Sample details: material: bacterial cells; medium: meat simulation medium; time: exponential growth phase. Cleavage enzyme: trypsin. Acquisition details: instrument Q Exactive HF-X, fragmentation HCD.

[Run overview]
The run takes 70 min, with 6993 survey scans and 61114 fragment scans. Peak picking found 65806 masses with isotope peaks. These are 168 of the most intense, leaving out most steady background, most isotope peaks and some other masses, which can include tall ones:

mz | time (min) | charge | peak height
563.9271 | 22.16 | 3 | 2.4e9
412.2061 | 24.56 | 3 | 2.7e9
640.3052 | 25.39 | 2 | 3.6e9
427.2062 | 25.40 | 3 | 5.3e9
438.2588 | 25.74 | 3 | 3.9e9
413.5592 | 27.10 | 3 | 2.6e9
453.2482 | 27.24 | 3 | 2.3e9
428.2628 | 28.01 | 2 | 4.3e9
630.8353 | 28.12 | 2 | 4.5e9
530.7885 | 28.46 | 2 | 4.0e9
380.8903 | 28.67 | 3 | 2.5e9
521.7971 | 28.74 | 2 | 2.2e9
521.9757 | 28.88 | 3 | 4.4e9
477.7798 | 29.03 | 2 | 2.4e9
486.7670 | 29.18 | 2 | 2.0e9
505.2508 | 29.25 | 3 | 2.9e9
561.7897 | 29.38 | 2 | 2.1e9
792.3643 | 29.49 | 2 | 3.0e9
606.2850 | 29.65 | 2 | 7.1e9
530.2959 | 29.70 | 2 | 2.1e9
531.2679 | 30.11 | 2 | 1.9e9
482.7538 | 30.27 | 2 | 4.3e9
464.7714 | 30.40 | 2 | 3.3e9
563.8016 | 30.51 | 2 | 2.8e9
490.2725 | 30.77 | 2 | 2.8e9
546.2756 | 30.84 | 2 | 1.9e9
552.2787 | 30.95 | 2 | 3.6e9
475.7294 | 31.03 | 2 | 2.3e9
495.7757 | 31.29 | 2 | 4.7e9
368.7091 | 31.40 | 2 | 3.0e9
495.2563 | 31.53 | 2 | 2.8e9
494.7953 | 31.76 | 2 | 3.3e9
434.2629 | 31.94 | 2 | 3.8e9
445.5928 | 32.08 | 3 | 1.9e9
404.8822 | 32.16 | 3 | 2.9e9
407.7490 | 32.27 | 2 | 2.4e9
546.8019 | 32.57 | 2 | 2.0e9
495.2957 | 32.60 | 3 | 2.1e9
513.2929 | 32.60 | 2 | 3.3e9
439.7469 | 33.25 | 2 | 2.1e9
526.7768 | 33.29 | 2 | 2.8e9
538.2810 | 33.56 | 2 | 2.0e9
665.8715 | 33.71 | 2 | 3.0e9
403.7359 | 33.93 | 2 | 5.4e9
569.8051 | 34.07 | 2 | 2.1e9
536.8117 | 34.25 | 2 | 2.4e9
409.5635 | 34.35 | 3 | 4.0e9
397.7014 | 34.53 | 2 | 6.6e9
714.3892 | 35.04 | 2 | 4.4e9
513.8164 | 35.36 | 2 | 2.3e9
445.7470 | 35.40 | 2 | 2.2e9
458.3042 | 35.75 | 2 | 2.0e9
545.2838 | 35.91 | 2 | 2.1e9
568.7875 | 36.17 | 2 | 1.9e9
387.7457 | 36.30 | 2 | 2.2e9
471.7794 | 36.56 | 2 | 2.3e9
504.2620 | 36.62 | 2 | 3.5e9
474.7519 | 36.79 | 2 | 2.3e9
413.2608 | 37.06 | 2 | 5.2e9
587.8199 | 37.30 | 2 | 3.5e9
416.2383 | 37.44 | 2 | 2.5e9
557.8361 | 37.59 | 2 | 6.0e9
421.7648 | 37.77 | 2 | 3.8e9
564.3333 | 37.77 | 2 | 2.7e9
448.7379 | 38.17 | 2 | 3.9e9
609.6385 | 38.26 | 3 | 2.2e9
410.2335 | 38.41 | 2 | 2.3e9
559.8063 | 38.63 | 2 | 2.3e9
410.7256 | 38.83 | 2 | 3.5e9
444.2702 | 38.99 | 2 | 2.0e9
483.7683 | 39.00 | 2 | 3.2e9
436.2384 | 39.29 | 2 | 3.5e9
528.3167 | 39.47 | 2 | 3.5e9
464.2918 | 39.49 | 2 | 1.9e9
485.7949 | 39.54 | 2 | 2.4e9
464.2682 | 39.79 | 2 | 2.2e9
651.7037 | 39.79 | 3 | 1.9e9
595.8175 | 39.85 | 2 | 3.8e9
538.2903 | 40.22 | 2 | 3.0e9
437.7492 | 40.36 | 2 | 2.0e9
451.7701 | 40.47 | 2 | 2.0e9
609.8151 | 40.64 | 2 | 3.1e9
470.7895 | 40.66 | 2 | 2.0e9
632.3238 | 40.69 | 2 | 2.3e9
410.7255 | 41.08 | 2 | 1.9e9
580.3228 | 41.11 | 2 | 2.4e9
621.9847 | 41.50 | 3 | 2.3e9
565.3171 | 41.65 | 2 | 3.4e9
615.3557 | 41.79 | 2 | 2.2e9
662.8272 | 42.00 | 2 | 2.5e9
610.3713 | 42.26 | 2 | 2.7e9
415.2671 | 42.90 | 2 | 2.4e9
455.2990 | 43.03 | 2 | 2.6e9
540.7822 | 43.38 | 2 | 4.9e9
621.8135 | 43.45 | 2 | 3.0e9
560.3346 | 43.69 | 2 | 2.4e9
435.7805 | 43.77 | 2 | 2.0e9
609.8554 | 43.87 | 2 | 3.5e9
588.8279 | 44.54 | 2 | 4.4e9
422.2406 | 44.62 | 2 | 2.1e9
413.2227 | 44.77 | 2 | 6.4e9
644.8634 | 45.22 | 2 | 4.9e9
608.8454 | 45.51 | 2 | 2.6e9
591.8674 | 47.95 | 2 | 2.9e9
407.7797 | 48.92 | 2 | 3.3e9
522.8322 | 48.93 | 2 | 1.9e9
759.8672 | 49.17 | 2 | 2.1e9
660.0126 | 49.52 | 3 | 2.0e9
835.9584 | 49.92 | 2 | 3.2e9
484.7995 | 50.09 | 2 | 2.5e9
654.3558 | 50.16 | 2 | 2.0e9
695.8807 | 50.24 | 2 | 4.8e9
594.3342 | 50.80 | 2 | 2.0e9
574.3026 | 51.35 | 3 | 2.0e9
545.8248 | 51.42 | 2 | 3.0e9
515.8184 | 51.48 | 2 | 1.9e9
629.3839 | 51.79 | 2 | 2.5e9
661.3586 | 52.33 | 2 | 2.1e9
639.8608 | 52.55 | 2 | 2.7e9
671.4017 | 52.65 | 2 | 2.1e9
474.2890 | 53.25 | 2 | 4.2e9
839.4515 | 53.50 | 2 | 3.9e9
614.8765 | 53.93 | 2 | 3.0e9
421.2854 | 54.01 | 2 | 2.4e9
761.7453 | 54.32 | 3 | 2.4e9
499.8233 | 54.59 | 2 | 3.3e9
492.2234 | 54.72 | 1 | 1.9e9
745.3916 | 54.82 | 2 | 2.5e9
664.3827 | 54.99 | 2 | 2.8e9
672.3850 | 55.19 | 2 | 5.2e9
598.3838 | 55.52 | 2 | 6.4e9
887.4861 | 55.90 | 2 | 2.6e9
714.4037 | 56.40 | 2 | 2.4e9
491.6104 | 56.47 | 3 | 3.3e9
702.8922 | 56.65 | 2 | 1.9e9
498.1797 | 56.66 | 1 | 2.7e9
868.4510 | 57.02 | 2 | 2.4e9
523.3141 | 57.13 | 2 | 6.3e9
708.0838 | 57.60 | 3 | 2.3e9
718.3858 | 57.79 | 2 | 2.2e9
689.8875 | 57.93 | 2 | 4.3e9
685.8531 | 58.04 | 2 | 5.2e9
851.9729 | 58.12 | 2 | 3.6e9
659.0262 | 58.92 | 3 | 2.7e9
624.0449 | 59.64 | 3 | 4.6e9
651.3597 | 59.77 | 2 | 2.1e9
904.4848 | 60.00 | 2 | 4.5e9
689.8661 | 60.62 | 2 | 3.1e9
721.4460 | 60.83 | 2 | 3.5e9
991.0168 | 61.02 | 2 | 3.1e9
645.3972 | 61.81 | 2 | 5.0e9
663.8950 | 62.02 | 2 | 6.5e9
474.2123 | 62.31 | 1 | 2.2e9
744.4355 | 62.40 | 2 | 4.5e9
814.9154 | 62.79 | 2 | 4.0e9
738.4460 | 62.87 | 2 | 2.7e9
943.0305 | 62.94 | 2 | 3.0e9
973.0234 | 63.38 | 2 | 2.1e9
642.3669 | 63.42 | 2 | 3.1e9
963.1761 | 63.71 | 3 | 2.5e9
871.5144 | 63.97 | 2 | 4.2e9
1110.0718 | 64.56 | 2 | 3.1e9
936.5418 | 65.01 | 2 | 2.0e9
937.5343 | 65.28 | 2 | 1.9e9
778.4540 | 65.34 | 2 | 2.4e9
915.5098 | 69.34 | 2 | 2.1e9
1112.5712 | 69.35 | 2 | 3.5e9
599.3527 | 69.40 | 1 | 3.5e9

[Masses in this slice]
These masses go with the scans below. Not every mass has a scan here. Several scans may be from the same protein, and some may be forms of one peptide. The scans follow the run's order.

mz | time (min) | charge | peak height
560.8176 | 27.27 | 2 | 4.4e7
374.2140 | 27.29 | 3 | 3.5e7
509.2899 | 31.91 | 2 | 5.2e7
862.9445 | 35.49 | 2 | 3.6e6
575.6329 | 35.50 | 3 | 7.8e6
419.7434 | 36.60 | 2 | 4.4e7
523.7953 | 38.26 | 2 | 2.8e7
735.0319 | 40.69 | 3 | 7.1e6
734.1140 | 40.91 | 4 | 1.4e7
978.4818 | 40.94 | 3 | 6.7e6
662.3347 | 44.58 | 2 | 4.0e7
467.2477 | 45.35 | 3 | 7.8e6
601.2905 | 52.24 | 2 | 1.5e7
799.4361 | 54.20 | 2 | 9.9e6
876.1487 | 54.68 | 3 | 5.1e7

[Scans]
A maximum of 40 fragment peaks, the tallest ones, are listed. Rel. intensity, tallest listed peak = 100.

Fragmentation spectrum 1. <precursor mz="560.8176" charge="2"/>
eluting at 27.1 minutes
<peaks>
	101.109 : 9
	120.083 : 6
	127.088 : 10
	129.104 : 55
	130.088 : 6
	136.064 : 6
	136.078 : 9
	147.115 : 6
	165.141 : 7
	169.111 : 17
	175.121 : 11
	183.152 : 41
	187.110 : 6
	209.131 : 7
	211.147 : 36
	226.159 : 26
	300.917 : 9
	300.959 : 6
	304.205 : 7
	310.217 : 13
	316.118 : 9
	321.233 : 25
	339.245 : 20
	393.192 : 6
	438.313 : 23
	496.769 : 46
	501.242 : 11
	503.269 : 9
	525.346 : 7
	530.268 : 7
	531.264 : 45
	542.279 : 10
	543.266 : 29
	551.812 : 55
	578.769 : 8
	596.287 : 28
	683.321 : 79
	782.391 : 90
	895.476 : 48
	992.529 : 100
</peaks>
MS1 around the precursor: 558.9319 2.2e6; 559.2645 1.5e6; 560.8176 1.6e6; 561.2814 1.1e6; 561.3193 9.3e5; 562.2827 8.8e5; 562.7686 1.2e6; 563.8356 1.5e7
Match: KPIVSGSGYGR 99%
Protein: L,D-TPase catalytic domain-containing protein (CKN69_05240, A0A7Z8CZA0)
Peak labels: a1 (101.109), imm(Y) (136.078), y1 (175.121), PI-CO internal (183.152), VS internal (187.110), b2-NH3 (209.131), PI internal (211.147), b2 (226.159), PIV internal (310.217), b3-H2O (321.233), b3 (339.245), b4 (438.313), y10 2+ (496.769), b5 (525.346), precursor-H2O 2+ (551.812), y6 (596.287), y7 (683.321), y8 (782.391), y9 (895.476), y10 (992.529)

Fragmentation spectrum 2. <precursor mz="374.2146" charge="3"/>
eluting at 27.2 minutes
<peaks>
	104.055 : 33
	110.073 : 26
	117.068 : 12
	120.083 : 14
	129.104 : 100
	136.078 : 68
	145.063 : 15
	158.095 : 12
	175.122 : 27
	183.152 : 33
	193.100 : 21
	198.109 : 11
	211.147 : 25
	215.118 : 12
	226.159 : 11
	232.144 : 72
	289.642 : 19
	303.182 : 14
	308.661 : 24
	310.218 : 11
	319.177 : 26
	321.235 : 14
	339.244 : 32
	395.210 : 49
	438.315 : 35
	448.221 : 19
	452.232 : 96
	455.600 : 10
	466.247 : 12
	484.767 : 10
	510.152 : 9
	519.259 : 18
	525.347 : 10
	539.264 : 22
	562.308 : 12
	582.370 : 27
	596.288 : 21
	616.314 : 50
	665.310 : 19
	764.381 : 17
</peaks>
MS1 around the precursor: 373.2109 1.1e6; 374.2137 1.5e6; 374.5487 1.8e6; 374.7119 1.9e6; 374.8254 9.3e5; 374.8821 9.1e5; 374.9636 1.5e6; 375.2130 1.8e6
The same neutral mass as scan 1, at another charge and at about the same time. Recurring here: that scan's b2, b3, b4, b5, y1 and y6.
Match: KPIVSGSGYGR 99%
Protein: L,D-TPase catalytic domain-containing protein (CKN69_05240, A0A7Z8CZA0)
Peak labels: SG-CO internal (117.068), imm(Y) (136.078), SG internal (145.063), y1-NH3 (158.095), y1 (175.122), y3 2+ (198.109), b4-NH3 2+ (211.147), y2-NH3 (215.118), b2 (226.159), y2 (232.144), y6-H2O 2+ (289.642), PIV internal (310.218), b3-H2O (321.235), b3 (339.244), y3 (395.210), b4 (438.315), y4 (452.232), b5 (525.347), y5 (539.264), b6 (582.370), y6 (596.288), y7-H2O (665.310), y8-H2O (764.381)

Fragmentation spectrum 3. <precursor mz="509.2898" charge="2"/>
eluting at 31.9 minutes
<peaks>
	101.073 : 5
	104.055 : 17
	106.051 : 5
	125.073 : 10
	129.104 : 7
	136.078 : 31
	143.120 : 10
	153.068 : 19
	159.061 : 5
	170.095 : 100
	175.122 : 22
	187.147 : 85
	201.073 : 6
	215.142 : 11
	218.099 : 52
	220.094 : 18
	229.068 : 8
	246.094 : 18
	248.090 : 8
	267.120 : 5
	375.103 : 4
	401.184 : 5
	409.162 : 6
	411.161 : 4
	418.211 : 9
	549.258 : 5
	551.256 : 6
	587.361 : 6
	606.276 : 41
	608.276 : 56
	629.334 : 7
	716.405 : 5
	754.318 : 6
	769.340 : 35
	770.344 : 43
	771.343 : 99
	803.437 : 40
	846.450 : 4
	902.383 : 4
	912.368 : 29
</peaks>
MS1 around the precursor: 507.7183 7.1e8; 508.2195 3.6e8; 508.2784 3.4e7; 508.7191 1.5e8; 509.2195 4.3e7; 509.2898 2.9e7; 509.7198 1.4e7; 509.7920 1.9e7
Match: TISEANAALK 90%
Protein: L,D-TPase catalytic domain-containing protein (CKN69_05240, A0A7Z8CZA0)
Peak labels: a2 (187.147), b2 (215.142), y6 (587.361), y7 (716.405), y8 (803.437)

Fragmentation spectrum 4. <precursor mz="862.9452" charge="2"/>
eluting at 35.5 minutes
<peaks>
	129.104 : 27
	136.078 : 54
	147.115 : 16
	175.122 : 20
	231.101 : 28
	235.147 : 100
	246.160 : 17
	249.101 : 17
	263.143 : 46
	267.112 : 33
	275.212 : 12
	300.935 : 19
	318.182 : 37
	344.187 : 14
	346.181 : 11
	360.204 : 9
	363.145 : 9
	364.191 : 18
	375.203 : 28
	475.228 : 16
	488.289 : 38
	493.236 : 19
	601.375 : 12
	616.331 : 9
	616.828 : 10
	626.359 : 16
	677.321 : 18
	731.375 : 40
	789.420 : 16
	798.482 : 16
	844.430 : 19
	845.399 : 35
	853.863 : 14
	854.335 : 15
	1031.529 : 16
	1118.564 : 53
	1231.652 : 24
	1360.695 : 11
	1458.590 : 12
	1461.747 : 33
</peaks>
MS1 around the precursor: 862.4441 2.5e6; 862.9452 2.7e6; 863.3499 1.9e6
Match: YVTELSNQYSTYKK picked at isotope +1 99%
Protein: L,D-TPase catalytic domain-containing protein (CKN69_05240, A0A7Z8CZA0)
Peak labels: y1-H2O (129.104), imm(Y) (136.078), y1 (147.115), TE internal (231.101), a2 (235.147), b2 (263.143), y2 (275.212), TEL internal (344.187), b3-H2O (346.181), b3 (364.191), b4-H2O (475.228), b4 (493.236), y10 2+ (616.331), y10 2+ isotope (616.828), y5 (626.359), y12 2+ (731.375), y6 (789.420), y8 (1031.529), y9 (1118.564), y10 (1231.652), y11 (1360.695), y12 (1461.747)

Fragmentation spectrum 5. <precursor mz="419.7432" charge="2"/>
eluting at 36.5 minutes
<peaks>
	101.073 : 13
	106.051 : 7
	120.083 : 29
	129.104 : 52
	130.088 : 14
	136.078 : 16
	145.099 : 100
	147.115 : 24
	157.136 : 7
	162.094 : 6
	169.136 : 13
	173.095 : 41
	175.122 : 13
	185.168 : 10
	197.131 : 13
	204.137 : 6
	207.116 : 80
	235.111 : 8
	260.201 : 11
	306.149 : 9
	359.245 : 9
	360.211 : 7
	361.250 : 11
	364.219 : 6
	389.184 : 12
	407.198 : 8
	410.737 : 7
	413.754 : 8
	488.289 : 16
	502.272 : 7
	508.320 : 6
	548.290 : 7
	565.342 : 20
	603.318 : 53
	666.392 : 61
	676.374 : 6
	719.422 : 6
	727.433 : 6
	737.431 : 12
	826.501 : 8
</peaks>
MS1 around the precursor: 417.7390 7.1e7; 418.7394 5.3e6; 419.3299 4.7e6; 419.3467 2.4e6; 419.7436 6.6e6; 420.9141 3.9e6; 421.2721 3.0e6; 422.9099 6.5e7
Match: TATGFTIK 99%
Protein: L,D-TPase catalytic domain-containing protein (CKN69_05240, A0A7Z8CZA0)
Peak labels: imm(F) (120.083), y1-H2O (129.104), y1-NH3 (130.088), a2 (145.099), y1 (147.115), b2 (173.095), y2 (260.201), TGF internal (306.149), y7-H2O 2+ (360.211), y3 (361.250), TGFT internal (407.198), precursor-H2O 2+ (410.737), y4 (508.320), y5 (565.342), y6 (666.392), y7-H2O (719.422), y7 (737.431)

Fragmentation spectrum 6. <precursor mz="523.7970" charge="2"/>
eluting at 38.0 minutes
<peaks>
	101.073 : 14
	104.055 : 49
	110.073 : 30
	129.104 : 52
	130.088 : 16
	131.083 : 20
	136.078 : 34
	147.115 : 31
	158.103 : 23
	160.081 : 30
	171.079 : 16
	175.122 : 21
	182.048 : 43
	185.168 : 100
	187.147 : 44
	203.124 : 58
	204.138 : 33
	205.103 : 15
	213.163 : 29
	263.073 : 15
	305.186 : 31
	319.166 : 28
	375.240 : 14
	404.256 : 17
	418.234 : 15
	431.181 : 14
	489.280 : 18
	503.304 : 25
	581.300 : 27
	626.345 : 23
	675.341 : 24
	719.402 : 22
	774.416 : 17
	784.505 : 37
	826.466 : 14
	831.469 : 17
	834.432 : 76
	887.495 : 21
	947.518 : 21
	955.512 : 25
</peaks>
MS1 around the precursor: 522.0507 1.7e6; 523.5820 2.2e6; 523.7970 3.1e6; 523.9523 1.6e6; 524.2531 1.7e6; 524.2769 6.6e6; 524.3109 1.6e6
Match: VLDTDVVTGK 99%
Protein: L,D-TPase catalytic domain-containing protein (CKN69_05240, A0A7Z8CZA0)
Peak labels: y1-H2O (129.104), y1-NH3 (130.088), y1 (147.115), a2 (185.168), y2 (204.138), b2 (213.163), y3 (305.186), y4 (404.256), DTDV internal (431.181), y7 (719.402), y8 (834.432), y9 (947.518)

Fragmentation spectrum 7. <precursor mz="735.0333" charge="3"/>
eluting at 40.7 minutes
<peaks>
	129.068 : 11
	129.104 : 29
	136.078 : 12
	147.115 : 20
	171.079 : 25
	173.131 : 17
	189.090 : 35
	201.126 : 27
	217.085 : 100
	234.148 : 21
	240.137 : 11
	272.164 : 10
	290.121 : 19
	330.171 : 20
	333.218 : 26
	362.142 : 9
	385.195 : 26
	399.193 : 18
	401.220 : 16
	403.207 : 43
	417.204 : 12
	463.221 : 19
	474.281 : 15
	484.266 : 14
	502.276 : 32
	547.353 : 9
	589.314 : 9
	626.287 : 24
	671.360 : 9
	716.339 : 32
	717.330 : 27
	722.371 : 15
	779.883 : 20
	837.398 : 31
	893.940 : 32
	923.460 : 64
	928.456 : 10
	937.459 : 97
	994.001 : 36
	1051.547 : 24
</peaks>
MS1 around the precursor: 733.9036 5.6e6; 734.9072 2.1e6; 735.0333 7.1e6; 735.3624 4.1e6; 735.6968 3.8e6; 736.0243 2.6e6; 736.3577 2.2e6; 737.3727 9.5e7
Match: TDISLDDTYQKPTVYSNDK 90%
Protein: L,D-TPase catalytic domain-containing protein (CKN69_05240, A0A7Z8CZA0)
Peak labels: y1-H2O (129.104), imm(Y) (136.078), y1 (147.115), IS-CO internal (173.131), a2 (189.090), IS internal (201.126), b2 (217.085), b3 (330.171), b4-H2O (399.193), b4 (417.204), y4 (463.221), y5 (626.287), y12 2+ (722.371), y13 2+ (779.883), y14 2+ (837.398), y15 2+ (893.940), y8 (923.460), y16-H2O 2+ (928.456), y16 2+ (937.459), y17 2+ (994.001)

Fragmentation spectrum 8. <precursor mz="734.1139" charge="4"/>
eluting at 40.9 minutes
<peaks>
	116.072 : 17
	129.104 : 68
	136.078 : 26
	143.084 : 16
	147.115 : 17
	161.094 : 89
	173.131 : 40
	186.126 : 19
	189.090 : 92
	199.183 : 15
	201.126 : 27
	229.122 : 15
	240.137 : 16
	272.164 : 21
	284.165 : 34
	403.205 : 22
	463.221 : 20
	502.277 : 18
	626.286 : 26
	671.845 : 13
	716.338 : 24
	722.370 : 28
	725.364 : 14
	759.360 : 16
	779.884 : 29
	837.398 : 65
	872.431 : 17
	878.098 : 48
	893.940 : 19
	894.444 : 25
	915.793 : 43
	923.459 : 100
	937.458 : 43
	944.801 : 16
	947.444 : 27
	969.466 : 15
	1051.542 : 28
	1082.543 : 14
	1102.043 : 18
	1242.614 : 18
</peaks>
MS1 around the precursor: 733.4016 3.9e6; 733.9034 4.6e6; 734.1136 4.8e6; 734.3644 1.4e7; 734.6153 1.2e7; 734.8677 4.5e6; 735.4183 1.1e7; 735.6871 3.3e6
Relative to scan 7, the neutral mass is about 730.35 Da heavier. Recurring here: that scan's y4, y5, y8, y12 2+, y13 2+, y14 2+, y15 2+ and y16 2+. Shifted by that mass: scan 7's b2 to 947.444 (b9 here).
Match: TSIDEGKTDISLDDTYQKPTVYSNDK 99%
Protein: L,D-TPase catalytic domain-containing protein (CKN69_05240, A0A7Z8CZA0)
Peak labels: y1-H2O (129.104), imm(Y) (136.078), y1 (147.115), a2 (161.094), SI-CO internal (173.131), GK internal (186.126), b2 (189.090), SI internal (201.126), ID internal (229.122), b3-H2O (284.165), y4 (463.221), y5 (626.286), y11 2+ (671.845), y12 2+ (722.370), y13 2+ (779.884), y14 2+ (837.398), y23 3+ (878.098), y15 2+ (893.940), y15 2+ isotope (894.444), y24 3+ (915.793), y8 (923.459), y16 2+ (937.458), y25 3+ (944.801), b9 (947.444), y19 2+ (1102.043)

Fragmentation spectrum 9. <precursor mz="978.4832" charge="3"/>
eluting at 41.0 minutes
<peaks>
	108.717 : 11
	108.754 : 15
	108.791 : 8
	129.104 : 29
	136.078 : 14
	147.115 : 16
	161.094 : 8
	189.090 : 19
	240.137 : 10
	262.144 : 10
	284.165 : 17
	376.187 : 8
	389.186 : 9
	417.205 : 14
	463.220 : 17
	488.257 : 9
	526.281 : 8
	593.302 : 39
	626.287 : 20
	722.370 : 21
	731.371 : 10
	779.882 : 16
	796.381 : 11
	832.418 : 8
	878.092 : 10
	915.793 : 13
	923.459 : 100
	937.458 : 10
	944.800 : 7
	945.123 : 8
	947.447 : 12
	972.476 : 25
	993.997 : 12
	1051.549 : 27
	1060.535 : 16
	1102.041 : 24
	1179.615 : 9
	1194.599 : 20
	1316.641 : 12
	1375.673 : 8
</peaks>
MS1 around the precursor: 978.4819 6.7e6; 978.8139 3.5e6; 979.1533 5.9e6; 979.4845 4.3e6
The same neutral mass as scan 8, at another charge and at about the same time. The peaks in common include scan 8's y8, y12 2+, y13 2+, y16 2+, y19 2+, y23 3+, y24 3+ and y25 3+.
Match: TSIDEGKTDISLDDTYQKPTVYSNDK 99%
Protein: L,D-TPase catalytic domain-containing protein (CKN69_05240, A0A7Z8CZA0)
Peak labels: y1-H2O (129.104), imm(Y) (136.078), y1 (147.115), a2 (161.094), b2 (189.090), y2 (262.144), b3-H2O (284.165), y3 (376.187), b4 (417.205), y4 (463.220), y9 2+ (526.281), y5 (626.287), y12 2+ (722.370), b7 (731.371), y13 2+ (779.882), b15 2+ (796.381), b8 (832.418), y23 3+ (878.092), y24 3+ (915.793), y8 (923.459), y16 2+ (937.458), y25 3+ (944.800), b9 (947.447), precursor-H2O 3+ (972.476), y17 2+ (993.997), y9 (1051.549), b10 (1060.535), y19 2+ (1102.041), y10 (1179.615), y21 2+ (1194.599), y23 2+ (1316.641), b13 (1375.673)

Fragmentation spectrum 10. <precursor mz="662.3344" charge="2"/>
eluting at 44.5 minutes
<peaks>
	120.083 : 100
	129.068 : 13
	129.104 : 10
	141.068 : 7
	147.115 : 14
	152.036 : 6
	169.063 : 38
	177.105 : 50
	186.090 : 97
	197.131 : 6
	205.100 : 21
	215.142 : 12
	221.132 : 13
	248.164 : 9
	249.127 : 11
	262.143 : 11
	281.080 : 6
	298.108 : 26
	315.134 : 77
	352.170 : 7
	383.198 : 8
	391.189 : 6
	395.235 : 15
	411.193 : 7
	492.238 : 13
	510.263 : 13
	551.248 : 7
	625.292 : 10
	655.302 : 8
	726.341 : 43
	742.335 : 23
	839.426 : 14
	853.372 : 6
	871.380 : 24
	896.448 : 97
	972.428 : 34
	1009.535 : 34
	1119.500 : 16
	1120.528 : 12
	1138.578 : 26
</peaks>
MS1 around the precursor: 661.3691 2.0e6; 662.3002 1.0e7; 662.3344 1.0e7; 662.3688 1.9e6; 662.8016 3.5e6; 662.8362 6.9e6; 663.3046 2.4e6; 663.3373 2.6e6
Match: GQEIGITDDFTK 99%
Protein: L,D-TPase catalytic domain-containing protein (CKN69_05240, A0A7Z8CZA0)
Peak labels: imm(F) (120.083), y1-H2O (129.104), y1 (147.115), b2-NH3 (169.063), b2 (186.090), IT-H2O internal (197.131), IT internal (215.142), FT-CO internal (221.132), y2 (248.164), FT internal (249.127), b3-NH3 (298.108), b3 (315.134), y3 (395.235), b4-NH3 (411.193), y4 (510.263), y5 (625.292), y6 (726.341), y7 (839.426), y8 (896.448), y9 (1009.535), y10 (1138.578)

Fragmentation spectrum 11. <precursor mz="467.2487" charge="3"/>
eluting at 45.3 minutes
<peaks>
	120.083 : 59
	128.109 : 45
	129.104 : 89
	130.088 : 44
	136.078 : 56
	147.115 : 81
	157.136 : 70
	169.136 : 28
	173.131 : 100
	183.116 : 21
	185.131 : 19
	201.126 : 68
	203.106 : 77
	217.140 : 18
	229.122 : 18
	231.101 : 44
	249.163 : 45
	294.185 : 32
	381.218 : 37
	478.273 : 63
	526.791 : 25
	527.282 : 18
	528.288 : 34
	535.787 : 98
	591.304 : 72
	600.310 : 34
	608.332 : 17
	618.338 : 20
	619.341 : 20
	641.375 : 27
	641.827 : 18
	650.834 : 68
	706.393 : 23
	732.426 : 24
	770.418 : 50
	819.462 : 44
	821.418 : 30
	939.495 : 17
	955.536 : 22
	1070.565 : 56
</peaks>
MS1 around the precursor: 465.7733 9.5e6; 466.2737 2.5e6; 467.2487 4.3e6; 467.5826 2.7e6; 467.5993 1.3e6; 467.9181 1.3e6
Match: VTEN[Deamidated]GKELFSFK 99%
Protein: L,D-TPase catalytic domain-containing protein (CKN69_05240, A0A7Z8CZA0)
Peak labels: imm(F) (120.083), y1-H2O (129.104), y1-NH3 (130.088), y1 (147.115), a2 (173.131), b2-H2O (183.116), b2 (201.126), TE-CO internal (203.106), TE internal (231.101), y2 (294.185), y3 (381.218), y8 2+ (478.273), y4 (528.288), y9 2+ (535.787), y10-H2O 2+ (591.304), y10 2+ (600.310), y5 (641.375), y11-H2O 2+ (641.827), y11 2+ (650.834), y6 (770.418), y8 (955.536), y9 (1070.565)

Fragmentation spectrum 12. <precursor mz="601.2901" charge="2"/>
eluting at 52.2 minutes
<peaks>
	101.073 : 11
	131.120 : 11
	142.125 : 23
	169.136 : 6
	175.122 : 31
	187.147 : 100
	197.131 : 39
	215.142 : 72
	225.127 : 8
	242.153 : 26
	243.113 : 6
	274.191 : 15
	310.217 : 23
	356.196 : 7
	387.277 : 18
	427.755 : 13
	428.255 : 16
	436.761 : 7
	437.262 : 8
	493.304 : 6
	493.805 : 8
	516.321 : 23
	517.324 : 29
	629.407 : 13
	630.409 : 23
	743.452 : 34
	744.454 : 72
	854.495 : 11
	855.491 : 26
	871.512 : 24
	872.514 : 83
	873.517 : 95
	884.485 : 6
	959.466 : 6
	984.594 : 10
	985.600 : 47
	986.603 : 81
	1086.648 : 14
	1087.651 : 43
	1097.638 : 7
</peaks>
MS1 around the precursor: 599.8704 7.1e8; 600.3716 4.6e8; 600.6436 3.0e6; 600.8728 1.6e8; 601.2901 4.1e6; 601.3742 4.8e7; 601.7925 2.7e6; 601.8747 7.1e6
Match: QNPWSWPMR 90%
Protein: L,D-TPase catalytic domain-containing protein (CKN69_05240, A0A7Z8CZA0)
Peak labels: a1 (101.073), y1 (175.122), b2 (243.113), y7 (959.466)

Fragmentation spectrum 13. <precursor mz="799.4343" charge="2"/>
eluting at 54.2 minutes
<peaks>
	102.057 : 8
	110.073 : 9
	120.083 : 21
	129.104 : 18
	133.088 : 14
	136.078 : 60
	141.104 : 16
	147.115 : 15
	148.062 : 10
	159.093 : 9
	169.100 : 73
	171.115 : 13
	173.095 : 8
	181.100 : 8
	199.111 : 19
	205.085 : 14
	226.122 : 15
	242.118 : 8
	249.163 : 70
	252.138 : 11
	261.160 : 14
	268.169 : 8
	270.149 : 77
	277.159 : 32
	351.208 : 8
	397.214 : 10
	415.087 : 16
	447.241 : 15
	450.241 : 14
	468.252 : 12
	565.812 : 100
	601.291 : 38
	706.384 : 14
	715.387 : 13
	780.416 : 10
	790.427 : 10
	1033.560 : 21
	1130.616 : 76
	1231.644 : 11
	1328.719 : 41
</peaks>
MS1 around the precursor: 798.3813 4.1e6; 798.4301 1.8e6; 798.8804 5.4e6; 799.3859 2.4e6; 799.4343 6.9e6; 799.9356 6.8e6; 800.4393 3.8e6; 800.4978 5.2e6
Match: PATPTPPGVFSVWNK 99%
Protein: L,D-TPase catalytic domain-containing protein (CKN69_05240, A0A7Z8CZA0)
Peak labels: imm(F) (120.083), y1-H2O (129.104), a2 (141.104), y1 (147.115), imm(W) (159.093), b2 (169.100), TP-CO internal (171.115), AT internal (173.095), TP-H2O internal (181.100), TP internal (199.111), b3-H2O (252.138), y2 (261.160), b3 (270.149), PPGV internal (351.208), TPTP internal (397.214), y3 (447.241), b5-H2O (450.241), b5 (468.252), y10 2+ (565.812), y13-H2O 2+ (706.384), y13 2+ (715.387), y6 (780.416), precursor-H2O 2+ (790.427), y9 (1033.560), y10 (1130.616), y12 (1328.719)

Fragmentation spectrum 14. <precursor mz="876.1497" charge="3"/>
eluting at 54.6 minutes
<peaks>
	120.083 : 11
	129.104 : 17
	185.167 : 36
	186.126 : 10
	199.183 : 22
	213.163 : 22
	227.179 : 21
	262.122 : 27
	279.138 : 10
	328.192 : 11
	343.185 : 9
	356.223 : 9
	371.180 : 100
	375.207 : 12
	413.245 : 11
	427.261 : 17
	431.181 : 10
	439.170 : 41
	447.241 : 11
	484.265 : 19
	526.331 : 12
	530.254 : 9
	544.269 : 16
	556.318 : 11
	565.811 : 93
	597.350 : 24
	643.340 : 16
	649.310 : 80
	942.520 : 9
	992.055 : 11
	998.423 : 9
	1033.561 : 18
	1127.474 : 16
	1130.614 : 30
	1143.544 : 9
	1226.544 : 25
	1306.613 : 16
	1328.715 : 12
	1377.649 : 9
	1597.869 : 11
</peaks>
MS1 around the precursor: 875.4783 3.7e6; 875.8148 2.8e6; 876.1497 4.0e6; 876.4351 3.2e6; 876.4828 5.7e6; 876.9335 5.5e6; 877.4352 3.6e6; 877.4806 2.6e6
Match: VLDTDVVTGKPATPTPPGVFSVWNK picked at isotope +1 90%
Protein: L,D-TPase catalytic domain-containing protein (CKN69_05240, A0A7Z8CZA0)
Peak labels: imm(F) (120.083), y1-H2O (129.104), a2 (185.167), b2 (213.163), b3 (328.192), DTDV internal (431.181), y3 (447.241), b5 (544.269), y10 2+ (565.811), b6 (643.340), y18 2+ (942.520), y19 2+ (992.055), y9 (1033.561), y10 (1130.614), y12 (1328.715), y15 (1597.869)

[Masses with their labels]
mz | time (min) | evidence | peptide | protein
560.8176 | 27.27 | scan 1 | KPIVSGSGYGR | L,D-TPase catalytic domain-containing protein (A0A7Z8CZA0)
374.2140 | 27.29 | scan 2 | KPIVSGSGYGR | L,D-TPase catalytic domain-containing protein (A0A7Z8CZA0)
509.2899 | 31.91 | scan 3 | TISEANAALK | L,D-TPase catalytic domain-containing protein (A0A7Z8CZA0)
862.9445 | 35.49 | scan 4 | YVTELSNQYSTYKK picked at isotope +1 | L,D-TPase catalytic domain-containing protein (A0A7Z8CZA0)
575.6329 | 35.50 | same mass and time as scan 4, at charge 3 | YVTELSNQYSTYKK picked at isotope +1 | L,D-TPase catalytic domain-containing protein (A0A7Z8CZA0)
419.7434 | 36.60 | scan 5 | TATGFTIK | L,D-TPase catalytic domain-containing protein (A0A7Z8CZA0)
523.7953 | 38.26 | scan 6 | VLDTDVVTGK | L,D-TPase catalytic domain-containing protein (A0A7Z8CZA0)
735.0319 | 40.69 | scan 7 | TDISLDDTYQKPTVYSNDK | L,D-TPase catalytic domain-containing protein (A0A7Z8CZA0)
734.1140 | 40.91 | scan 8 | TSIDEGKTDISLDDTYQKPTVYSNDK | L,D-TPase catalytic domain-containing protein (A0A7Z8CZA0)
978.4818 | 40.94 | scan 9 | TSIDEGKTDISLDDTYQKPTVYSNDK | L,D-TPase catalytic domain-containing protein (A0A7Z8CZA0)
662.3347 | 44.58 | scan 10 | GQEIGITDDFTK | L,D-TPase catalytic domain-containing protein (A0A7Z8CZA0)
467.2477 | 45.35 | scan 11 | VTEN[Deamidated]GKELFSFK | L,D-TPase catalytic domain-containing protein (A0A7Z8CZA0)
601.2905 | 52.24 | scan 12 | QNPWSWPMR | L,D-TPase catalytic domain-containing protein (A0A7Z8CZA0)
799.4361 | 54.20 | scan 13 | PATPTPPGVFSVWNK | L,D-TPase catalytic domain-containing protein (A0A7Z8CZA0)
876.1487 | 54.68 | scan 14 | VLDTDVVTGKPATPTPPGVFSVWNK picked at isotope +1 | L,D-TPase catalytic domain-containing protein (A0A7Z8CZA0)

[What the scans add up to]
- Scans 1, 2, 3, 4, 5, 6, 7, 8, 9, 10, 11, 12, 13 and 14: 12 peptides of L,D-TPase catalytic domain-containing protein (CKN69_05240, A0A7Z8CZA0). These scans cover residues 48-57, 67-90, 99-107, 153-160, 179-204, 259-272, 318-328 and 354-378 of its 452 residues.